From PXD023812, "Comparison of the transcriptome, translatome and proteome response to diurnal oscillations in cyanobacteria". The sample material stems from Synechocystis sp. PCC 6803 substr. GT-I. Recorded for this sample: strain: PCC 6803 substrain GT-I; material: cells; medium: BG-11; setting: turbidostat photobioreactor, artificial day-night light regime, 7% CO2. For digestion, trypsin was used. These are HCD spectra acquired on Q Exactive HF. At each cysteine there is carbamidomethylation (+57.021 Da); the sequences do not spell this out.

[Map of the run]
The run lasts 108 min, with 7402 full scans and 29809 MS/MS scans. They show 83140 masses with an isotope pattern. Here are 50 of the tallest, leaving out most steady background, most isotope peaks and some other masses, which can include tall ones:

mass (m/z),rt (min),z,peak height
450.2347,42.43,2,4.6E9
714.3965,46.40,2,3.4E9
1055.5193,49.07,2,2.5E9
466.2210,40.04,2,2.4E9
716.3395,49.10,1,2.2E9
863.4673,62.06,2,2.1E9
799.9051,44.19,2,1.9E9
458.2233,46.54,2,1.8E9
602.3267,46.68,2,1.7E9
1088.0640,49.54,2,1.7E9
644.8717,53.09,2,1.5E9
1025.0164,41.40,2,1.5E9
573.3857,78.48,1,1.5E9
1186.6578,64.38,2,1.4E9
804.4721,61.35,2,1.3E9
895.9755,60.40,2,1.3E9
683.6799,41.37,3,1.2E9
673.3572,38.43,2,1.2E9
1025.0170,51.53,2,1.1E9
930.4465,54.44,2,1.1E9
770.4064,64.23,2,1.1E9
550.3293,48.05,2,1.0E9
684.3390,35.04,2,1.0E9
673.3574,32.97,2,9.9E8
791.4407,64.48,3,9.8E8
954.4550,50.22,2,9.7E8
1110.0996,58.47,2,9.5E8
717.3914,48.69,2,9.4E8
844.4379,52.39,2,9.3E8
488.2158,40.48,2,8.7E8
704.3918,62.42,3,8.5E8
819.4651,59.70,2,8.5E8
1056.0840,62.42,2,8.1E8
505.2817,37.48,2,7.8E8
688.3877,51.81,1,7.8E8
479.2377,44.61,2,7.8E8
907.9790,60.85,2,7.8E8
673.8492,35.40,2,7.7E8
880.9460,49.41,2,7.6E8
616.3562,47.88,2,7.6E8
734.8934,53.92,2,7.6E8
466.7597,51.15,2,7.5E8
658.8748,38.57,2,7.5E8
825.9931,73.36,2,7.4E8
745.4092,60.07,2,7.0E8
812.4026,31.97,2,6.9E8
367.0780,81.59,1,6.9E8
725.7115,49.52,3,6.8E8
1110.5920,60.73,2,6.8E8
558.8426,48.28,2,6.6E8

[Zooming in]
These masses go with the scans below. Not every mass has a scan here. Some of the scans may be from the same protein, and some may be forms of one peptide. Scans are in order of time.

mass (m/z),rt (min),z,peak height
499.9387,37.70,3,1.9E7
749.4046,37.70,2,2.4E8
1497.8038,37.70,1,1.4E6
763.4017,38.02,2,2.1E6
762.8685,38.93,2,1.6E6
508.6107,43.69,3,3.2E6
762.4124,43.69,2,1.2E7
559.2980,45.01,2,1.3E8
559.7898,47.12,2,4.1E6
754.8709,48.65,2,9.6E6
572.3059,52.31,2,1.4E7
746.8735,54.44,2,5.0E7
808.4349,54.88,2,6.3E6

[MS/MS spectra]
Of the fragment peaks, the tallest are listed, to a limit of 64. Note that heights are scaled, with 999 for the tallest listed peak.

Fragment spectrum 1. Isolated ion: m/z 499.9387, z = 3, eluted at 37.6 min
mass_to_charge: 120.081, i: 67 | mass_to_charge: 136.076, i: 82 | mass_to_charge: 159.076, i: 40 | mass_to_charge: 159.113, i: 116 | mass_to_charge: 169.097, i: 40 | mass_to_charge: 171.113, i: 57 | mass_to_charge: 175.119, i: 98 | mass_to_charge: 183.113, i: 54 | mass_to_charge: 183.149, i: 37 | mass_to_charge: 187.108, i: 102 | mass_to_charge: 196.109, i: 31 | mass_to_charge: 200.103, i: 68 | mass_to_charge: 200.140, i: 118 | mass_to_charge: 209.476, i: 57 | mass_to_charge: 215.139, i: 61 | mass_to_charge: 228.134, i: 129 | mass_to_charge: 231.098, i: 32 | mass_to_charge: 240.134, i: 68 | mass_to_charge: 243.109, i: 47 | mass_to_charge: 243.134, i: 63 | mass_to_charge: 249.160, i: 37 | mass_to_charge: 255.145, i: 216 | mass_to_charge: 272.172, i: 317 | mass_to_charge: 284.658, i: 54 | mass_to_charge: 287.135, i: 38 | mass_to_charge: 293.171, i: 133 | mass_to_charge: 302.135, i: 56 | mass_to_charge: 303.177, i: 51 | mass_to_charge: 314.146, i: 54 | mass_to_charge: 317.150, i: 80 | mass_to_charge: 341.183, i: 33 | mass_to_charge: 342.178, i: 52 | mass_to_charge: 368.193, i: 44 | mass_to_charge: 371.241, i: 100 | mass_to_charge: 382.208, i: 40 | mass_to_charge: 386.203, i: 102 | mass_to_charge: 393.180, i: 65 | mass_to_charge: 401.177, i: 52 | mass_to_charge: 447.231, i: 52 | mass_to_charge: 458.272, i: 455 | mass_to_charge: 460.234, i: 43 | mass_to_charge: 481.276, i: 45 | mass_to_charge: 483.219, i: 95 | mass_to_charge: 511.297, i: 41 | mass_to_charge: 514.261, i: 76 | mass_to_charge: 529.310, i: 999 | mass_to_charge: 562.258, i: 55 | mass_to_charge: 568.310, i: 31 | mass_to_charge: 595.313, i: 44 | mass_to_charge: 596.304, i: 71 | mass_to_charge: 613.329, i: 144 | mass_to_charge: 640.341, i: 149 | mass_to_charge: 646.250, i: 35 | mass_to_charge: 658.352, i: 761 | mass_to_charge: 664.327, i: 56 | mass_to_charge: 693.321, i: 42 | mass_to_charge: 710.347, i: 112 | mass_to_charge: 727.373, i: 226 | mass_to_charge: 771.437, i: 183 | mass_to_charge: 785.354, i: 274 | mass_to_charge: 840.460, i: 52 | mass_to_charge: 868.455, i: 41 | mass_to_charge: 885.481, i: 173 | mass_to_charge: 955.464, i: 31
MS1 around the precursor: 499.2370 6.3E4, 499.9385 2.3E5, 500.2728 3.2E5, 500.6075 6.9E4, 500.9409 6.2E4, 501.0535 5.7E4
What each peak is: y1 at 175.119, y2 at 272.172, y3 at 371.241, y4 at 458.272, y5 at 529.310, y6 at 658.352, y7 at 771.437, y8 at 885.481, b2 at 187.108, b4 at 386.203, b6 at 613.329, b7 at 727.373, b8 at 840.460, y2-NH3 at 255.145, y5-H2O at 511.297, y6-H2O at 640.341, y8-NH3 at 868.455, b2-H2O at 169.097, b3-H2O at 240.134, b4-H2O at 368.193, b5-NH3 at 483.219, b6-NH3 at 596.304, b7-NH3 at 710.347, a2 at 159.113, SA internal at 159.076, AQ internal at 200.103, NI-CO internal at 200.140, IE-CO internal at 215.139, NI internal at 228.134, QN internal at 243.109, IE internal at 243.134, SAQ internal at 287.135, AQN internal at 314.146, NIN internal at 342.178, SAQN internal at 401.177
Best hit: VSAQNINIEASVPR (prob. 99%)
Protein: Phycobilisome rod-core linker polypeptide CpcG (cpcG, P73093)

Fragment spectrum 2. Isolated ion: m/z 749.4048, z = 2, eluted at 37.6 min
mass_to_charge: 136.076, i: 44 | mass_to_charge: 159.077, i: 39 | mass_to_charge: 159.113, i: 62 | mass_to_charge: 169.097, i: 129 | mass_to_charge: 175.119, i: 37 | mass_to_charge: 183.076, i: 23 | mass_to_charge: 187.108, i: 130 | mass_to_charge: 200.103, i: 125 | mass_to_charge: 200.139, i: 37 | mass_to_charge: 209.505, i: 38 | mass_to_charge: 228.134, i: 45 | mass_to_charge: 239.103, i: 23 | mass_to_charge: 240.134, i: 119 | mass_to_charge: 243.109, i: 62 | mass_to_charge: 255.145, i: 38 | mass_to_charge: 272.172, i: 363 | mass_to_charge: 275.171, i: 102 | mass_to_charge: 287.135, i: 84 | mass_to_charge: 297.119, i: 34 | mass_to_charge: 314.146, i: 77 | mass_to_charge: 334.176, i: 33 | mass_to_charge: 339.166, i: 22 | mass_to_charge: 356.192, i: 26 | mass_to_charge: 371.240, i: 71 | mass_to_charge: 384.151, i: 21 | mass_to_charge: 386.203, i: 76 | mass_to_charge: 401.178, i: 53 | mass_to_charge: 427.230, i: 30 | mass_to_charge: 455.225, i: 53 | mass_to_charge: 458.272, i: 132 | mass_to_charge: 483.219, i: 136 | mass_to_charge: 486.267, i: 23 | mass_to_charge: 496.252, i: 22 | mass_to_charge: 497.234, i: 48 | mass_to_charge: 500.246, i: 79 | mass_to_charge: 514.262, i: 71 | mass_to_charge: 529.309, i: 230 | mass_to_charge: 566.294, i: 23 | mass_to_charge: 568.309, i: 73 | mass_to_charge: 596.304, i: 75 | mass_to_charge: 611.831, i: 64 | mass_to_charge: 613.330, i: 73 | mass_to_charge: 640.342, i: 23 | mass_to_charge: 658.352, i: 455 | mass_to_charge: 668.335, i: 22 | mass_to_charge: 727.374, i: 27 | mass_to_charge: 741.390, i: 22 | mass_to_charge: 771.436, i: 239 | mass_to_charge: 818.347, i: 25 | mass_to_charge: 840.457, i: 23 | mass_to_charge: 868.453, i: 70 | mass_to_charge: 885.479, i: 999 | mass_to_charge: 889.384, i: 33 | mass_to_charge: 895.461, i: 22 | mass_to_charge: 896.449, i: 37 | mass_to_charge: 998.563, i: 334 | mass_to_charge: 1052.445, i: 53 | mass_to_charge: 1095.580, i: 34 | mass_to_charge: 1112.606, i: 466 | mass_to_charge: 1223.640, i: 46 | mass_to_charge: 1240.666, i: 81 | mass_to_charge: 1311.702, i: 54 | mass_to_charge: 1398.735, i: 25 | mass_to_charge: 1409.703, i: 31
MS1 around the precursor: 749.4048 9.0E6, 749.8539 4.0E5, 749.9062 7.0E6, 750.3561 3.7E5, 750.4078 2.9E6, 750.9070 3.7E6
The same neutral mass as scan 1, in a different charge state and at about the same time. The peaks in common include that scan's y1, y2, y3, y4, y5, y6, y7 and y8.
What each peak is: y1 at 175.119, y2 at 272.172, y3 at 371.240, y4 at 458.272, y5 at 529.309, y6 at 658.352, y7 at 771.436, y8 at 885.479, y9 at 998.563, y10 at 1112.606, y11 at 1240.666, y12 at 1311.702, y13 at 1398.735, b2 at 187.108, b4 at 386.203, b5 at 500.246, b6 at 613.330, b7 at 727.374, b8 at 840.457, y2-NH3 at 255.145, y6-H2O at 640.342, y8-NH3 at 868.453, y10-NH3 at 1095.580, y11-NH3 at 1223.640, y11-H2O++ at 611.831, b2-H2O at 169.097, b3-H2O at 240.134, b5-NH3 at 483.219, b6-NH3 at 596.304, a2 at 159.113, SA internal at 159.077, AQ internal at 200.103, NI-CO internal at 200.139, NI internal at 228.134, QN internal at 243.109, SAQ internal at 287.135, AQN internal at 314.146, QNI internal at 356.192, SAQN internal at 401.178, AQNI internal at 427.230
Best hit: VSAQNINIEASVPR (prob. 99%)
Protein: Phycobilisome rod-core linker polypeptide CpcG (cpcG, P73093)

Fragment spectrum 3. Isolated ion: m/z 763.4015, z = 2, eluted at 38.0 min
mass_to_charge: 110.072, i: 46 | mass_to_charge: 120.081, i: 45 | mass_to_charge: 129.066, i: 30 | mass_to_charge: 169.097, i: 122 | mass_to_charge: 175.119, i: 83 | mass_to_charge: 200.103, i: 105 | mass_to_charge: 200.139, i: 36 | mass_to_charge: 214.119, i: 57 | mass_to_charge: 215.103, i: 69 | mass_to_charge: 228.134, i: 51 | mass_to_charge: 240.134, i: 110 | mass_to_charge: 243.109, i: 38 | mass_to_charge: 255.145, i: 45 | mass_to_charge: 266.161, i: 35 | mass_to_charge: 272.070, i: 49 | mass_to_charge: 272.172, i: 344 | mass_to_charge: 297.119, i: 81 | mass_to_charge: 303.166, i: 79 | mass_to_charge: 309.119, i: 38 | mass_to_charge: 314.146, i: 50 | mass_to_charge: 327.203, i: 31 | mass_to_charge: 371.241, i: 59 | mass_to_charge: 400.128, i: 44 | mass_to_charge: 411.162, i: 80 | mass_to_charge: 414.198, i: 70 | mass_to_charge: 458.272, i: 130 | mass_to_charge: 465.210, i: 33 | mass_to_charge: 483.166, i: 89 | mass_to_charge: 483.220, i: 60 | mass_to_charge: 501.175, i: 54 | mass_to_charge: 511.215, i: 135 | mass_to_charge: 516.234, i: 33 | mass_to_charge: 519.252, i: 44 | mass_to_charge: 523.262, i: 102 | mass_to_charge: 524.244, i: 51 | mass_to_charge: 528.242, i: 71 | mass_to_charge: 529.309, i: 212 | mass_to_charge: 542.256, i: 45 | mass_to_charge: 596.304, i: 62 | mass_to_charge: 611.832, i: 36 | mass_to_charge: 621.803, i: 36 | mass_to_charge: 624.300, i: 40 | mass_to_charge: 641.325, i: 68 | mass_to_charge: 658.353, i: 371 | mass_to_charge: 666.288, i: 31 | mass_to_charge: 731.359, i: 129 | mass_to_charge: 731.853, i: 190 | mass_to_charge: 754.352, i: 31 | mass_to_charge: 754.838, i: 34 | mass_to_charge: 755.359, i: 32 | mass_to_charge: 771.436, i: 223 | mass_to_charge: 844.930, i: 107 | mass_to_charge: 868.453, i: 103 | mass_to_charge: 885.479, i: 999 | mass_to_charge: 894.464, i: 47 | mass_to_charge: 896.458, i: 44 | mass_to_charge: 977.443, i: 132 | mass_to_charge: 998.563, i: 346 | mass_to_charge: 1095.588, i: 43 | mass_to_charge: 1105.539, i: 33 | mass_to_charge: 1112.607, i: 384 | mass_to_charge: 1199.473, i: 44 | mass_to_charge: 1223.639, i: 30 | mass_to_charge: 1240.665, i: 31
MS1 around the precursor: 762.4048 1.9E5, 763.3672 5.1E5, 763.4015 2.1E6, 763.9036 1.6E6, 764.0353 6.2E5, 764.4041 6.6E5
Against scan 2, this peptide measures about 27.99 Da heavier. Shared peaks include scan 2's y4, y5, y6, y7, y8, y9, y10 and y11. Shifted by that mass: that scan's b2 to 215.103, b4 to 414.198, b5 to 528.242, b6 to 641.325, b8 to 868.453.
What each peak is: y1 at 175.119, y2 at 272.172, y3 at 371.241, y4 at 458.272, y5 at 529.309, y6 at 658.353, y7 at 771.436, y8 at 885.479, y9 at 998.563, y10 at 1112.607, y11 at 1240.665, b2 at 215.103, b4 at 414.198, b5 at 528.242, b6 at 641.325, b8 at 868.453, y2-NH3 at 255.145, y10-NH3 at 1095.588, y11-NH3 at 1223.639, y11-H2O++ at 611.832, b5-NH3 at 511.215, b6-NH3 at 624.300, AQ internal at 200.103, NI-CO internal at 200.139, NI internal at 228.134, QN internal at 243.109, AQN internal at 314.146
Best hit: VS[Formyl]AQNINIEASVPR (prob. 65%) or [Formyl]-VSAQNINIEASVPR (prob. 25%)
Protein: Phycobilisome rod-core linker polypeptide CpcG (cpcG, P73093)

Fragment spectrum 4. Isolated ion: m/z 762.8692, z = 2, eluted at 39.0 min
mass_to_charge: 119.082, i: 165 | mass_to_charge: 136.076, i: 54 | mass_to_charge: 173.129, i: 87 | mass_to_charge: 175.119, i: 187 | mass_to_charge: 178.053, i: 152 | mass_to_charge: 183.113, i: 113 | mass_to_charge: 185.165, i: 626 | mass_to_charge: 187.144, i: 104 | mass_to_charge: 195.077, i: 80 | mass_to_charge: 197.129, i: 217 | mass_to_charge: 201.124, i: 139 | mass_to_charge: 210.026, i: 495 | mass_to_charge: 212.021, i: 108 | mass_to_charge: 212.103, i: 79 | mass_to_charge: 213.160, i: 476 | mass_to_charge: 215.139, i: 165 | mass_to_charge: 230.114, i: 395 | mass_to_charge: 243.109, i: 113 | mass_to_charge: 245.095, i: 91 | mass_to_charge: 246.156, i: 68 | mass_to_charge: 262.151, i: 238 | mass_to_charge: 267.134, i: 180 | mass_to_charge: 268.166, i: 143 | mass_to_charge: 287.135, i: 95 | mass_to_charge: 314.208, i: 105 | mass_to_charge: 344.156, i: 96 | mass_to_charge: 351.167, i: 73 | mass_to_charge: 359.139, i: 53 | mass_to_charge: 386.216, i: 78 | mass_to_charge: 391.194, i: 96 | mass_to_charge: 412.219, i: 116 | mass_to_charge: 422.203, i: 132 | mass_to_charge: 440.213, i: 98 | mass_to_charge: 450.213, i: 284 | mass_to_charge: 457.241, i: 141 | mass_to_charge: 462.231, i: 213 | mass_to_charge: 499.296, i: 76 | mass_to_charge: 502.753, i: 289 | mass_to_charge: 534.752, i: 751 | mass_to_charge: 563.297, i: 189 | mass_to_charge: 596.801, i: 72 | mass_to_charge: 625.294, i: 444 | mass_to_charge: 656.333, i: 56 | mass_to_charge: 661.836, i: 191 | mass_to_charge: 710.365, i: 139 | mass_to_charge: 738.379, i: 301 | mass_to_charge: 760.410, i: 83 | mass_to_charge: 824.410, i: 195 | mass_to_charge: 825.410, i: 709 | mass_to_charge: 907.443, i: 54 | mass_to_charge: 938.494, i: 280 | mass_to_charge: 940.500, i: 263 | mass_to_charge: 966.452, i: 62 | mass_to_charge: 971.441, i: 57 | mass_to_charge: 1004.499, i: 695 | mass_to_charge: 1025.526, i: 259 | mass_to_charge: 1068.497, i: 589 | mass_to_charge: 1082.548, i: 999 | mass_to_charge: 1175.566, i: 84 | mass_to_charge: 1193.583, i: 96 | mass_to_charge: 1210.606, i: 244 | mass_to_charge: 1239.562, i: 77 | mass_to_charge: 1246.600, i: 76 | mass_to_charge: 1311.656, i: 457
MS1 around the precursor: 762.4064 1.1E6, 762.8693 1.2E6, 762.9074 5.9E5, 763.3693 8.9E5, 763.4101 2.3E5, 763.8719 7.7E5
What each peak is: y1 at 175.119, y2 at 246.156, y4 at 450.213, y5 at 563.297, y6 at 710.365, y7 at 824.410, y8 at 971.441, y9 at 1068.497, y9++ at 534.752, y11 at 1239.562, b2 at 215.139, b5 at 457.241, y4-CH4SO at 386.216, y5-CH4SO at 499.296, y7-CH4SO at 760.410, y8-CH4SO at 907.443, y9-CH4SO at 1004.499, y9-CH4SO++ at 502.753, y11-CH4SO at 1175.566, y12-CH4SO at 1246.600, b2-H2O at 197.129, b3-H2O at 268.166, b5-NH3 at 440.213, a2 at 187.144, TAG-H2O internal at 212.103, TAG internal at 230.114, AGN internal at 243.109, TAGN internal at 344.156, NPM[Oxidation] internal at 359.139
Best hit: LTAGNPM[Oxidation]NFLGM[Oxidation]AR (prob. 99%)
Protein: Phycobilisome rod-core linker polypeptide CpcG (cpcG, P73093)
Apparently also in the isolation window: LVTQGSLSLYAESR (2+, m/z 762.41): b2 at 213.160, y2 at 262.151, b3 at 314.208, y3 at 391.194, y4 at 462.231, y5 at 625.294, y6 at 738.379, y7 at 825.410, y8 at 938.494, y9 at 1025.526, y10 at 1082.548, y11 at 1210.606, y12 at 1311.656

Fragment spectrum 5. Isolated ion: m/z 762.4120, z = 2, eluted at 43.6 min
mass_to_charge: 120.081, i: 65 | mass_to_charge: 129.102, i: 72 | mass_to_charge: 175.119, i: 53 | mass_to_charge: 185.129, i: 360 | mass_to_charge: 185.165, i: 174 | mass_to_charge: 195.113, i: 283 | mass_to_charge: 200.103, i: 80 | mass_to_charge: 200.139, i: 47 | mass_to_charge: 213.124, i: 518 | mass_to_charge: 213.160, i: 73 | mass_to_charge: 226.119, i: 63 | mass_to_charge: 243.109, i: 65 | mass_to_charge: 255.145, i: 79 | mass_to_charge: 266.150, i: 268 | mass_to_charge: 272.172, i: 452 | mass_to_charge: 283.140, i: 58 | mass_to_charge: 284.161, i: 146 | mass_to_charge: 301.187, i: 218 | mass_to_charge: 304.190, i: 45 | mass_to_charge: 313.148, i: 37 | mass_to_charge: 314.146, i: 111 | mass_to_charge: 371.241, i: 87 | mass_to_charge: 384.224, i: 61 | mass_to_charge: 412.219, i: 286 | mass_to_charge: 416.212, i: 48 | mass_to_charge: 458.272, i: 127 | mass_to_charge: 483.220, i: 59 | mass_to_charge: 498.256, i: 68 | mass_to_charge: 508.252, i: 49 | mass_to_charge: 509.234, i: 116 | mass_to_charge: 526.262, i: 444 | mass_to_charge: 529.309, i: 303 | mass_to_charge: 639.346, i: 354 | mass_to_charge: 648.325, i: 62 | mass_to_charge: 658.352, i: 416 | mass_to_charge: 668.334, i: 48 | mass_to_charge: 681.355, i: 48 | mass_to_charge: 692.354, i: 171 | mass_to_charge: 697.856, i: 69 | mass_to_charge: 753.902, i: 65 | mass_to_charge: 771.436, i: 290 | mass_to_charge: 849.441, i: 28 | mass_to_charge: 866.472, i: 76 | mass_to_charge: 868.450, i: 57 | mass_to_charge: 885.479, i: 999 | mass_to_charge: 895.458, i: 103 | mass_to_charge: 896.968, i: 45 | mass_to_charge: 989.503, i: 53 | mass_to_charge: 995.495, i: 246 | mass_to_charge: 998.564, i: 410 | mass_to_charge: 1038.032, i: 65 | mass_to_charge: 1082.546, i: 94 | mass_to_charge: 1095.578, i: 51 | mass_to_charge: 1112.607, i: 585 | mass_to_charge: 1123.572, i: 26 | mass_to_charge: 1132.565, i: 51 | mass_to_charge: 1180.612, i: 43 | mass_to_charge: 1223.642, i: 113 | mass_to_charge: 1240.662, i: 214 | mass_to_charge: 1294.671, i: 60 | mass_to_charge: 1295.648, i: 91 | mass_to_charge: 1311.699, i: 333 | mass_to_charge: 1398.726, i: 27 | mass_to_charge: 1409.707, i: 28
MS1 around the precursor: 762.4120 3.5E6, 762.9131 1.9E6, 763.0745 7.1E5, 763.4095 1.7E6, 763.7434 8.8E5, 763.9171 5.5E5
Relative to scan 2, this peptide measures about 26.01 Da heavier. Recurring here: scan 2's y6, y7, y8, y9, y10, y11, y12 and y13. Shifted by that mass: scan 2's b2 to 213.124, b4 to 412.219, b5 to 526.262, b6 to 639.346, b8 to 866.472.
What each peak is: y1 at 175.119, y2 at 272.172, y3 at 371.241, y4 at 458.272, y5 at 529.309, y6 at 658.352, y7 at 771.436, y8 at 885.479, y9 at 998.564, y10 at 1112.607, y11 at 1240.662, y12 at 1311.699, y13 at 1398.726, b2 at 213.124, b3 at 284.161, b4 at 412.219, b5 at 526.262, b6 at 639.346, b8 at 866.472, y2-NH3 at 255.145, y8-NH3 at 868.450, y10-NH3 at 1095.578, y11-NH3 at 1223.642, y12-NH3 at 1294.671, b2-H2O at 195.113, b3-H2O at 266.150, b5-H2O at 508.252, b5-NH3 at 509.234, b8-NH3 at 849.441, a2 at 185.129, a4 at 384.224, precursor-NH3++ at 753.902, AQ internal at 200.103, QN internal at 243.109, AQN internal at 314.146
Best hit: [Delta:H(2)C(2)]-VSAQNINIEASVPR (prob. 85%)
Protein: Phycobilisome rod-core linker polypeptide CpcG (cpcG, P73093)

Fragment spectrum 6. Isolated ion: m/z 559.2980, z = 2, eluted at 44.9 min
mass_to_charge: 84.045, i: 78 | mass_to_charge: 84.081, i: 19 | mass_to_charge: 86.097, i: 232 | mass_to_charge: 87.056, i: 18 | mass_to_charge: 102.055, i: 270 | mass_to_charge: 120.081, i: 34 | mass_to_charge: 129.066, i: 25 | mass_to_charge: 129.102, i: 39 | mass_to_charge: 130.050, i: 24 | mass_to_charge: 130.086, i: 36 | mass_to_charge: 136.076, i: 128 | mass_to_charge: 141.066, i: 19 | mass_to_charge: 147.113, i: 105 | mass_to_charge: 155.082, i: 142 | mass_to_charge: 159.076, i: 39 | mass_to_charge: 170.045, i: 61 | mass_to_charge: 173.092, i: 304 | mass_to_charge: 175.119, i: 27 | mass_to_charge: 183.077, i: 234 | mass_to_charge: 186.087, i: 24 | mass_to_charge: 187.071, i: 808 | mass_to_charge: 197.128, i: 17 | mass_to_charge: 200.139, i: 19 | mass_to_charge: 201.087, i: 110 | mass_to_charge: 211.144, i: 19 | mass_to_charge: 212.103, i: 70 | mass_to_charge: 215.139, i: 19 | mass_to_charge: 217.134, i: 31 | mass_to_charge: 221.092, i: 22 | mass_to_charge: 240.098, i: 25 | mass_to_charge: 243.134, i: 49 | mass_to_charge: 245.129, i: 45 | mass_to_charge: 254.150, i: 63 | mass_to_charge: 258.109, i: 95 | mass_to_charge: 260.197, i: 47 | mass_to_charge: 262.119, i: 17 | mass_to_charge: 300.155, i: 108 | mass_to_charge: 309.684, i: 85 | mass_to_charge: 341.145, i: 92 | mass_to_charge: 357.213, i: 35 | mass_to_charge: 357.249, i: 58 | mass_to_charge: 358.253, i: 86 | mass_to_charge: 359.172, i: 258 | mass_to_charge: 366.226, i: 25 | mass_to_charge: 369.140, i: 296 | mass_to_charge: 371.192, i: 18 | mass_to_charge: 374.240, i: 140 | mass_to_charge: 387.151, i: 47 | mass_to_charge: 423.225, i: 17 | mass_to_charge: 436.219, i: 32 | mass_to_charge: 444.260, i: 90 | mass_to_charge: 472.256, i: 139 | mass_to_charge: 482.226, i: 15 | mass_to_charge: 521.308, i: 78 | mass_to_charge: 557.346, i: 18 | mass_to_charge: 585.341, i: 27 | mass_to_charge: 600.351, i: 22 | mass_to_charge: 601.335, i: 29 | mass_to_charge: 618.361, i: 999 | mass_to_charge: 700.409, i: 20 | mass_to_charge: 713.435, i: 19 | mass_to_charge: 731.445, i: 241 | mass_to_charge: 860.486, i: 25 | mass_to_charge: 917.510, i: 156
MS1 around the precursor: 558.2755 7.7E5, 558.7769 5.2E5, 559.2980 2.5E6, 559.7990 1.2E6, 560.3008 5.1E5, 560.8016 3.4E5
What each peak is: y1 at 147.113, y2 at 260.197, y3 at 374.240, y4 at 521.308, y5 at 618.361, y5++ at 309.684, y6 at 731.445, y6++ at 366.226, y7 at 860.486, y8 at 917.510, b2 at 201.087, b3 at 258.109, b4 at 387.151, y1-H2O at 129.102, y1-NH3 at 130.086, y3-NH3 at 357.213, y5-NH3 at 601.335, b2-H2O at 183.077, b3-H2O at 240.098, b4-H2O at 369.140, b5-H2O at 482.226, a1 at 102.055, a2 at 173.092, AG internal at 129.066, GE-CO internal at 159.076, GE internal at 187.071, LP internal at 211.144, EL-CO internal at 215.139, PF-CO internal at 217.134, EL internal at 243.134, PF internal at 245.129, FN internal at 262.119, GEL internal at 300.155, PFN internal at 359.172, AGEL internal at 371.192, LPFN internal at 472.256, imm(E-H2O) at 84.045, imm(K-NH3) at 84.081, imm(L/I) at 86.097, imm(N) at 87.056, imm(F) at 120.081
Best hit: EAGELPFNIK (prob. 99%)
Protein: Phycobilisome rod-core linker polypeptide CpcG (cpcG, P73093)

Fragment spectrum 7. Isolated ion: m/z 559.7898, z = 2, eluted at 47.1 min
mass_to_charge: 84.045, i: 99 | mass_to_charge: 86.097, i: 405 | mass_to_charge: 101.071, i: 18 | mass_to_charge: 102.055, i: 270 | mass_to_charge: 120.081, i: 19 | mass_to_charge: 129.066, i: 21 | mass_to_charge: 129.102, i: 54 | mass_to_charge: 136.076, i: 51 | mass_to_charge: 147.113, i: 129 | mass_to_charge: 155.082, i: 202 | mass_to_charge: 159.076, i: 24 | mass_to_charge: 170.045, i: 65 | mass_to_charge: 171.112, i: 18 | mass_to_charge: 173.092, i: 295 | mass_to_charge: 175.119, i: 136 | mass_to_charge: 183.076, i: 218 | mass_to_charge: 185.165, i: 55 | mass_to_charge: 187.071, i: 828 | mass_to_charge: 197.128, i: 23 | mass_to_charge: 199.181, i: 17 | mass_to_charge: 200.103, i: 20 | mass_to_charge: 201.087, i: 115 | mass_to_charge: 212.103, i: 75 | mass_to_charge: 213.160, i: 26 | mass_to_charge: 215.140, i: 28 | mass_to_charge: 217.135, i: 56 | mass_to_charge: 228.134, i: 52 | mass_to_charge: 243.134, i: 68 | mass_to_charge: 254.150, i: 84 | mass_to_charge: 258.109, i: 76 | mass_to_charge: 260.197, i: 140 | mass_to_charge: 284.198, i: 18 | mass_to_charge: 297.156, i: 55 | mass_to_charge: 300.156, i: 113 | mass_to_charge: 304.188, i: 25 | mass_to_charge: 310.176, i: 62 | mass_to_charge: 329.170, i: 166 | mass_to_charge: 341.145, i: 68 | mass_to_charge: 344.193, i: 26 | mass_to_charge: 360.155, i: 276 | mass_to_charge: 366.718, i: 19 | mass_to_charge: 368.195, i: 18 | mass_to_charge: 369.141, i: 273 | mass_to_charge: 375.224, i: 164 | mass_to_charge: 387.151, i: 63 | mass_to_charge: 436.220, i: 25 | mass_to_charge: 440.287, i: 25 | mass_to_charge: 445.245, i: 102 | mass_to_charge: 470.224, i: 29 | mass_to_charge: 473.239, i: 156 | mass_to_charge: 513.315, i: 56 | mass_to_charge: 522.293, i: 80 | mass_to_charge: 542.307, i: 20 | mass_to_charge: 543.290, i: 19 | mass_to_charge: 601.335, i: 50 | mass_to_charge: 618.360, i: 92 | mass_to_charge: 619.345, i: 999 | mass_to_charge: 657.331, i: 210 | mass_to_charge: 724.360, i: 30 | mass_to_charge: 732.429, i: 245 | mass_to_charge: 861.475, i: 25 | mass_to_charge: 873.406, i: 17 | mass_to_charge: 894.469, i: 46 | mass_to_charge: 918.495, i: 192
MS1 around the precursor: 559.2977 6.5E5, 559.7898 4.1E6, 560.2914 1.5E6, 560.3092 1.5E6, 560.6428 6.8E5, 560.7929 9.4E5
Relative to scan 6, this peptide measures about 0.98 Da heavier. Shared peaks include that scan's b2, b3, b4, y1 and y2. Moved by the same mass, divided by the ion's charge: that scan's y3 to 375.224, y4 to 522.293, y5 to 619.345, y5++ to 310.176, y6 to 732.429.
What each peak is: y1 at 147.113, y2 at 260.197, y3 at 375.224, y4 at 522.293, y5 at 619.345, y5++ at 310.176, y6 at 732.429, y6++ at 366.718, y7 at 861.475, y8 at 918.495, b2 at 201.087, b3 at 258.109, b4 at 387.151, y1-H2O at 129.102, b2-H2O at 183.076, b4-H2O at 369.141, a1 at 102.055, a2 at 173.092, AG-CO internal at 101.071, AG internal at 129.066, GE-CO internal at 159.076, GE internal at 187.071, EL-CO internal at 215.140, EL internal at 243.134, GEL internal at 300.156, PFN[Deamidated] internal at 360.155, LPFN[Deamidated] internal at 473.239, imm(E-H2O) at 84.045, imm(L/I) at 86.097, imm(F) at 120.081
Best hit: EAGELPFN[Deamidated]IK (prob. 99%)
Protein: Phycobilisome rod-core linker polypeptide CpcG (cpcG, P73093)

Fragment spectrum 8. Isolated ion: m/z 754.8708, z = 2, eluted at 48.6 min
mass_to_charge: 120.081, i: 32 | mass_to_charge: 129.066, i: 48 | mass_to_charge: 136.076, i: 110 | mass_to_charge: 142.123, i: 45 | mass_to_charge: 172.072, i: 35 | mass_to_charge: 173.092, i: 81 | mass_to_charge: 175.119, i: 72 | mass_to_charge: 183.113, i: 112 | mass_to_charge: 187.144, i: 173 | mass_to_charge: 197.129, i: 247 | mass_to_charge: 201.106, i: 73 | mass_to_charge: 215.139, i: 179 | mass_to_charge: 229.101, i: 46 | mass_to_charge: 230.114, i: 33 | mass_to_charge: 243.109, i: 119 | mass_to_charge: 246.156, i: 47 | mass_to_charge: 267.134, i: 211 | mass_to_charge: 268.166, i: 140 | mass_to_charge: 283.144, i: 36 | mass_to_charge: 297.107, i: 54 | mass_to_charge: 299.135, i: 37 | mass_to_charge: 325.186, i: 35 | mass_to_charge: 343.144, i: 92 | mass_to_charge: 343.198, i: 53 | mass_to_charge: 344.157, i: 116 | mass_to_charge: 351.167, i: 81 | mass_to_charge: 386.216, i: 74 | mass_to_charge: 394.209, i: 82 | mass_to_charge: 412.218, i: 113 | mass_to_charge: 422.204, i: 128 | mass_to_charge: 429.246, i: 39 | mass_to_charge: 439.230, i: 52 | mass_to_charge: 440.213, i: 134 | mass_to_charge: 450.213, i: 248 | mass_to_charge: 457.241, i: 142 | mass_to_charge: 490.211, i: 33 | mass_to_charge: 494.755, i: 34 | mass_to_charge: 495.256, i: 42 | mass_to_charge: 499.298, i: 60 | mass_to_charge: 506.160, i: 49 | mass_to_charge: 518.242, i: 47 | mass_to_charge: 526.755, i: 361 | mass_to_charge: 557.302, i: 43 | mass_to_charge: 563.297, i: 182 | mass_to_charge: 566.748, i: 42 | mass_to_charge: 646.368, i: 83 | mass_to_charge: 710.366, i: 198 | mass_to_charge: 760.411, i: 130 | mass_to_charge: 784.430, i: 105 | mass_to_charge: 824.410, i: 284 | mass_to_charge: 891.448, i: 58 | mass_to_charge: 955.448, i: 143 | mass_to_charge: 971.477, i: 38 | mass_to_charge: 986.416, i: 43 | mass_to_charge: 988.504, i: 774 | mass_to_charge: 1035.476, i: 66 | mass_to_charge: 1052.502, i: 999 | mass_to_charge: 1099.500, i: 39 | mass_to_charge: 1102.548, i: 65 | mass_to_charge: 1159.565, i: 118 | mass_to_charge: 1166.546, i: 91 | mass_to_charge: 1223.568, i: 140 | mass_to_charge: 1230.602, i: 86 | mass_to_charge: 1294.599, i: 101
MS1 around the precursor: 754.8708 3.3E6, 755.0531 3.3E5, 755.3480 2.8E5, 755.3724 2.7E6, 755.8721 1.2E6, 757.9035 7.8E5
Relative to scan 4, this peptide measures about 16.00 Da lighter. The peaks in common include that scan's b2, b5, y1, y2, y4, y5, y6 and y7. Shifted by that mass, divided by the ion's charge: that scan's y8 to 955.448, y9 to 1052.502, y9++ to 526.755, y11 to 1223.568.
What each peak is: y1 at 175.119, y2 at 246.156, y4 at 450.213, y5 at 563.297, y6 at 710.366, y7 at 824.410, y8 at 955.448, y9 at 1052.502, y9++ at 526.755, y10 at 1166.546, y11 at 1223.568, y12 at 1294.599, b2 at 215.139, b4 at 343.198, b5 at 457.241, y4-CH4SO at 386.216, y5-CH4SO at 499.298, y6-CH4SO at 646.368, y7-CH4SO at 760.411, y8-CH4SO at 891.448, y9-CH4SO at 988.504, y9-NH3 at 1035.476, y9-CH4SO++ at 494.755, y9-NH3++ at 518.242, y10-CH4SO at 1102.548, y11-CH4SO at 1159.565, y12-CH4SO at 1230.602, b2-H2O at 197.129, b3-H2O at 268.166, b4-H2O at 325.186, b5-H2O at 439.230, b5-NH3 at 440.213, a2 at 187.144, a5 at 429.246, AG internal at 129.066, GN internal at 172.072, TA internal at 173.092, PM-CO internal at 201.106, PM internal at 229.101, TAG internal at 230.114, AGN internal at 243.109, NPM internal at 343.144, TAGN internal at 344.157, PMNF internal at 490.211, imm(F) at 120.081, y9-CH4SO++ isotope at 495.256
Best hit: LTAGNPMNFLGM[Oxidation]AR (prob. 99%)
Protein: Phycobilisome rod-core linker polypeptide CpcG (cpcG, P73093)

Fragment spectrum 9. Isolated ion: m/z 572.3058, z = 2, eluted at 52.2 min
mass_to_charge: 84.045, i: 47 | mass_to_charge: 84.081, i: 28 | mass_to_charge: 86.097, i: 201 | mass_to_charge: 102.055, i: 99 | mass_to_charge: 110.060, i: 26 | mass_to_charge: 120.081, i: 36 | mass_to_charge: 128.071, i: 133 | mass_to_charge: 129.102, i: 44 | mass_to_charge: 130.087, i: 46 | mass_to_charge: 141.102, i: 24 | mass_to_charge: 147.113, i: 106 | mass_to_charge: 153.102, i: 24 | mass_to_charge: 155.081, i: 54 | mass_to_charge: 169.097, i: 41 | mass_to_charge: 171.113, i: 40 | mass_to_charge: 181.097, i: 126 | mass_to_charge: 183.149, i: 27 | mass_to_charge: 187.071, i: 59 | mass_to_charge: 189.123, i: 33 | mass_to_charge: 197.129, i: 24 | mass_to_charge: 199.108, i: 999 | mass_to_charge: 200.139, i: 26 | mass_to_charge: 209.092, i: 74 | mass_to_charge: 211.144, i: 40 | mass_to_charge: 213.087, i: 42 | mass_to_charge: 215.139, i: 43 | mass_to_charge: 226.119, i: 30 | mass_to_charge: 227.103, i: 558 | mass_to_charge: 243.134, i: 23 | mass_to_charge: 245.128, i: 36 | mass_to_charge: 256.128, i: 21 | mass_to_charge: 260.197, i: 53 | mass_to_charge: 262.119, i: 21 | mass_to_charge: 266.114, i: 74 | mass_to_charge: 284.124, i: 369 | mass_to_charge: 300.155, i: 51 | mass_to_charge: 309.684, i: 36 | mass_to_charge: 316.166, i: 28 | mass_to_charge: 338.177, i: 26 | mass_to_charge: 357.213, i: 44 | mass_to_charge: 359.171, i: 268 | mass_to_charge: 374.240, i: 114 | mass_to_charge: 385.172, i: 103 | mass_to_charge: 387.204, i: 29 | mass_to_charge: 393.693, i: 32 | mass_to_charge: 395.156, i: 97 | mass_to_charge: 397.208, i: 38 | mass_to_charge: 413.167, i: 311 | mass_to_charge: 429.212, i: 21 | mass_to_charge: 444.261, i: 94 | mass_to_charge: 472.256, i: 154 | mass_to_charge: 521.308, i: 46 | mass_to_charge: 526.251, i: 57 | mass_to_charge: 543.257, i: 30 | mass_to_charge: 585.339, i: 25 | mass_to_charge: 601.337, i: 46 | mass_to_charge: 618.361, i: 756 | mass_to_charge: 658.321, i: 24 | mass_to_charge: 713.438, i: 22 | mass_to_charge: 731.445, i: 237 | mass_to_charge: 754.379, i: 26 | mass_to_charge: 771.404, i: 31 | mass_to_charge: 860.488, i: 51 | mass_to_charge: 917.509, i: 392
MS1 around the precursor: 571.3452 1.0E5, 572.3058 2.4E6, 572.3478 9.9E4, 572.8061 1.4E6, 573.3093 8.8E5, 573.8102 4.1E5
Compared with scan 6, the neutral mass is about 26.02 Da heavier. Recurring here: scan 6's y2, y3, y4, y5, y5++, y6, y7 and y8. Moved by the same mass: that scan's b2 to 227.103, b3 to 284.124, b4 to 413.167.
What each peak is: y1 at 147.113, y2 at 260.197, y3 at 374.240, y4 at 521.308, y5 at 618.361, y5++ at 309.684, y6 at 731.445, y7 at 860.488, y8 at 917.509, b2 at 227.103, b3 at 284.124, b4 at 413.167, b5 at 526.251, y1-H2O at 129.102, y1-NH3 at 130.087, y3-NH3 at 357.213, y5-NH3 at 601.337, b2-H2O at 209.092, b3-H2O at 266.114, b4-H2O at 395.156, a1 at 128.071, a2 at 199.108, a3 at 256.128, a4 at 385.172, LP-CO internal at 183.149, GE internal at 187.071, LP internal at 211.144, EL-CO internal at 215.139, EL internal at 243.134, PF internal at 245.128, FN internal at 262.119, GEL internal at 300.155, PFN internal at 359.171, GELP internal at 397.208, LPFN internal at 472.256, imm(E-H2O) at 84.045, imm(K-NH3) at 84.081, imm(L/I) at 86.097, imm(E) at 102.055, imm(F) at 120.081
Best hit: [Delta:H(2)C(2)]-EAGELPFNIK (prob. 85%)
Protein: Phycobilisome rod-core linker polypeptide CpcG (cpcG, P73093)

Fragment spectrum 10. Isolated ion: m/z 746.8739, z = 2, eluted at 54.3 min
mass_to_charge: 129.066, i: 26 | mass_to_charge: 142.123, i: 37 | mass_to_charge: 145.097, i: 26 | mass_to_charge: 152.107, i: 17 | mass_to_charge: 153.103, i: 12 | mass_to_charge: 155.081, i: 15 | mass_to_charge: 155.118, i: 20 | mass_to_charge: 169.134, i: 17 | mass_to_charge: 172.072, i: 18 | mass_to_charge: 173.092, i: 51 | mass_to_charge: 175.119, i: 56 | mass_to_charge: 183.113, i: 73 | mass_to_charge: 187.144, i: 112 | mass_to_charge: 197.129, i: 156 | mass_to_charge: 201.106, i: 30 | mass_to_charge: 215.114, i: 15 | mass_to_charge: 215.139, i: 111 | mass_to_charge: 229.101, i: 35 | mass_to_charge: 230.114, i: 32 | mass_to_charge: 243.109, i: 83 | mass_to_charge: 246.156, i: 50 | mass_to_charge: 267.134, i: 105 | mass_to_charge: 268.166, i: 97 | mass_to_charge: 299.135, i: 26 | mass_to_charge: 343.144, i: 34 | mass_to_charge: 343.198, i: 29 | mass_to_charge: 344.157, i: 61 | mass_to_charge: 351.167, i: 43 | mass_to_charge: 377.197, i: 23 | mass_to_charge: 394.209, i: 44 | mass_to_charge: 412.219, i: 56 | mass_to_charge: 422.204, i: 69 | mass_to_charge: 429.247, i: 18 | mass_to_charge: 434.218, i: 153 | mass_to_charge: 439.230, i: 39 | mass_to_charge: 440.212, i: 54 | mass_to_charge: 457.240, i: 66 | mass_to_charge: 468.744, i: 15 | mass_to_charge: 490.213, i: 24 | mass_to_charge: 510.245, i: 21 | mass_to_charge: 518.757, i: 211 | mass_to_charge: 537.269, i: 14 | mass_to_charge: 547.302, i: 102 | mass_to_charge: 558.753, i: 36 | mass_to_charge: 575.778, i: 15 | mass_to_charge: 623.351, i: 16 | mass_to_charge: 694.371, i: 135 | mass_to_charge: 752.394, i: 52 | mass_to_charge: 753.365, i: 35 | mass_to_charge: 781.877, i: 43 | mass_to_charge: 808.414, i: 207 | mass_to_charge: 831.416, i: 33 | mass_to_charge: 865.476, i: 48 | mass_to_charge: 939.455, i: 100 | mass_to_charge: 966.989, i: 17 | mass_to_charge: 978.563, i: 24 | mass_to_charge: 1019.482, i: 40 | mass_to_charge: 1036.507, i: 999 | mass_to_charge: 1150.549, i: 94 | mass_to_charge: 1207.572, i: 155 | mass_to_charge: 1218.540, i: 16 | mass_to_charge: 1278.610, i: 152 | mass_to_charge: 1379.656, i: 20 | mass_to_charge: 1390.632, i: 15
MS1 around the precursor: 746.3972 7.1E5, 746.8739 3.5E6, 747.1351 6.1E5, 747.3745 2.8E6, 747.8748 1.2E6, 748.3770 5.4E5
Relative to scan 8, the neutral mass is about 15.99 Da lighter. Shared peaks include that scan's b2, b4, b5, y1 and y2. Shifted by that mass: that scan's y4 to 434.218, y5 to 547.302, y6 to 694.371, y7 to 808.414, y8 to 939.455.
What each peak is: y1 at 175.119, y2 at 246.156, y3 at 377.197, y4 at 434.218, y5 at 547.302, y6 at 694.371, y7 at 808.414, y8 at 939.455, y9 at 1036.507, y9++ at 518.757, y10 at 1150.549, y10++ at 575.778, y11 at 1207.572, y12 at 1278.610, y13 at 1379.656, b2 at 215.139, b4 at 343.198, b5 at 457.240, y9-NH3 at 1019.482, y9-NH3++ at 510.245, b2-H2O at 197.129, b3-H2O at 268.166, b5-H2O at 439.230, b5-NH3 at 440.212, b6-NH3 at 537.269, a2 at 187.144, a5 at 429.247, TA-CO internal at 145.097, TA-H2O internal at 155.081, GN internal at 172.072, TA internal at 173.092, PM-CO internal at 201.106, PM internal at 229.101, TAG internal at 230.114, AGN internal at 243.109, NPM internal at 343.144, TAGN internal at 344.157, PMNF internal at 490.213
Best hit: LTAGNPMNFLGMAR (prob. 99%)
Protein: Phycobilisome rod-core linker polypeptide CpcG (cpcG, P73093)
Apparently also in the isolation window: AGEGPTLIEALTYR (2+, m/z 745.90): b2 at 129.066, y5 at 623.351, y6 at 752.394, y7 at 865.476, y8 at 978.563

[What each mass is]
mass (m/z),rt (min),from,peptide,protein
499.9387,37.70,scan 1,VSAQNINIEASVPR,cpcG
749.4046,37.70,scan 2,VSAQNINIEASVPR,cpcG
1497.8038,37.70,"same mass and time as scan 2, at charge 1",VSAQNINIEASVPR,cpcG
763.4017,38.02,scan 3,VS[Formyl]AQNINIEASVPR (site uncertain),cpcG
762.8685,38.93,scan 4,LTAGNPM[Oxidation]NFLGM[Oxidation]AR,cpcG
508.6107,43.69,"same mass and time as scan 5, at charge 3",[Delta:H(2)C(2)]-VSAQNINIEASVPR,cpcG
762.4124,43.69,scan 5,[Delta:H(2)C(2)]-VSAQNINIEASVPR,cpcG
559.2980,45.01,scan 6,EAGELPFNIK,cpcG
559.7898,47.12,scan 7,EAGELPFN[Deamidated]IK,cpcG
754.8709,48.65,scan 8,LTAGNPMNFLGM[Oxidation]AR,cpcG
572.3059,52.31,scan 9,[Delta:H(2)C(2)]-EAGELPFNIK,cpcG
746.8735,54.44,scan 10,LTAGNPMNFLGMAR,cpcG
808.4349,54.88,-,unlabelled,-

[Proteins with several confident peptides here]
- Scans 1, 2, 3, 4, 5, 6, 7, 8, 9 and 10: 3 peptides of Phycobilisome rod-core linker polypeptide CpcG (cpcG, P73093). These scans cover residues 168-177, 210-223 and 235-248 of its 249 residues.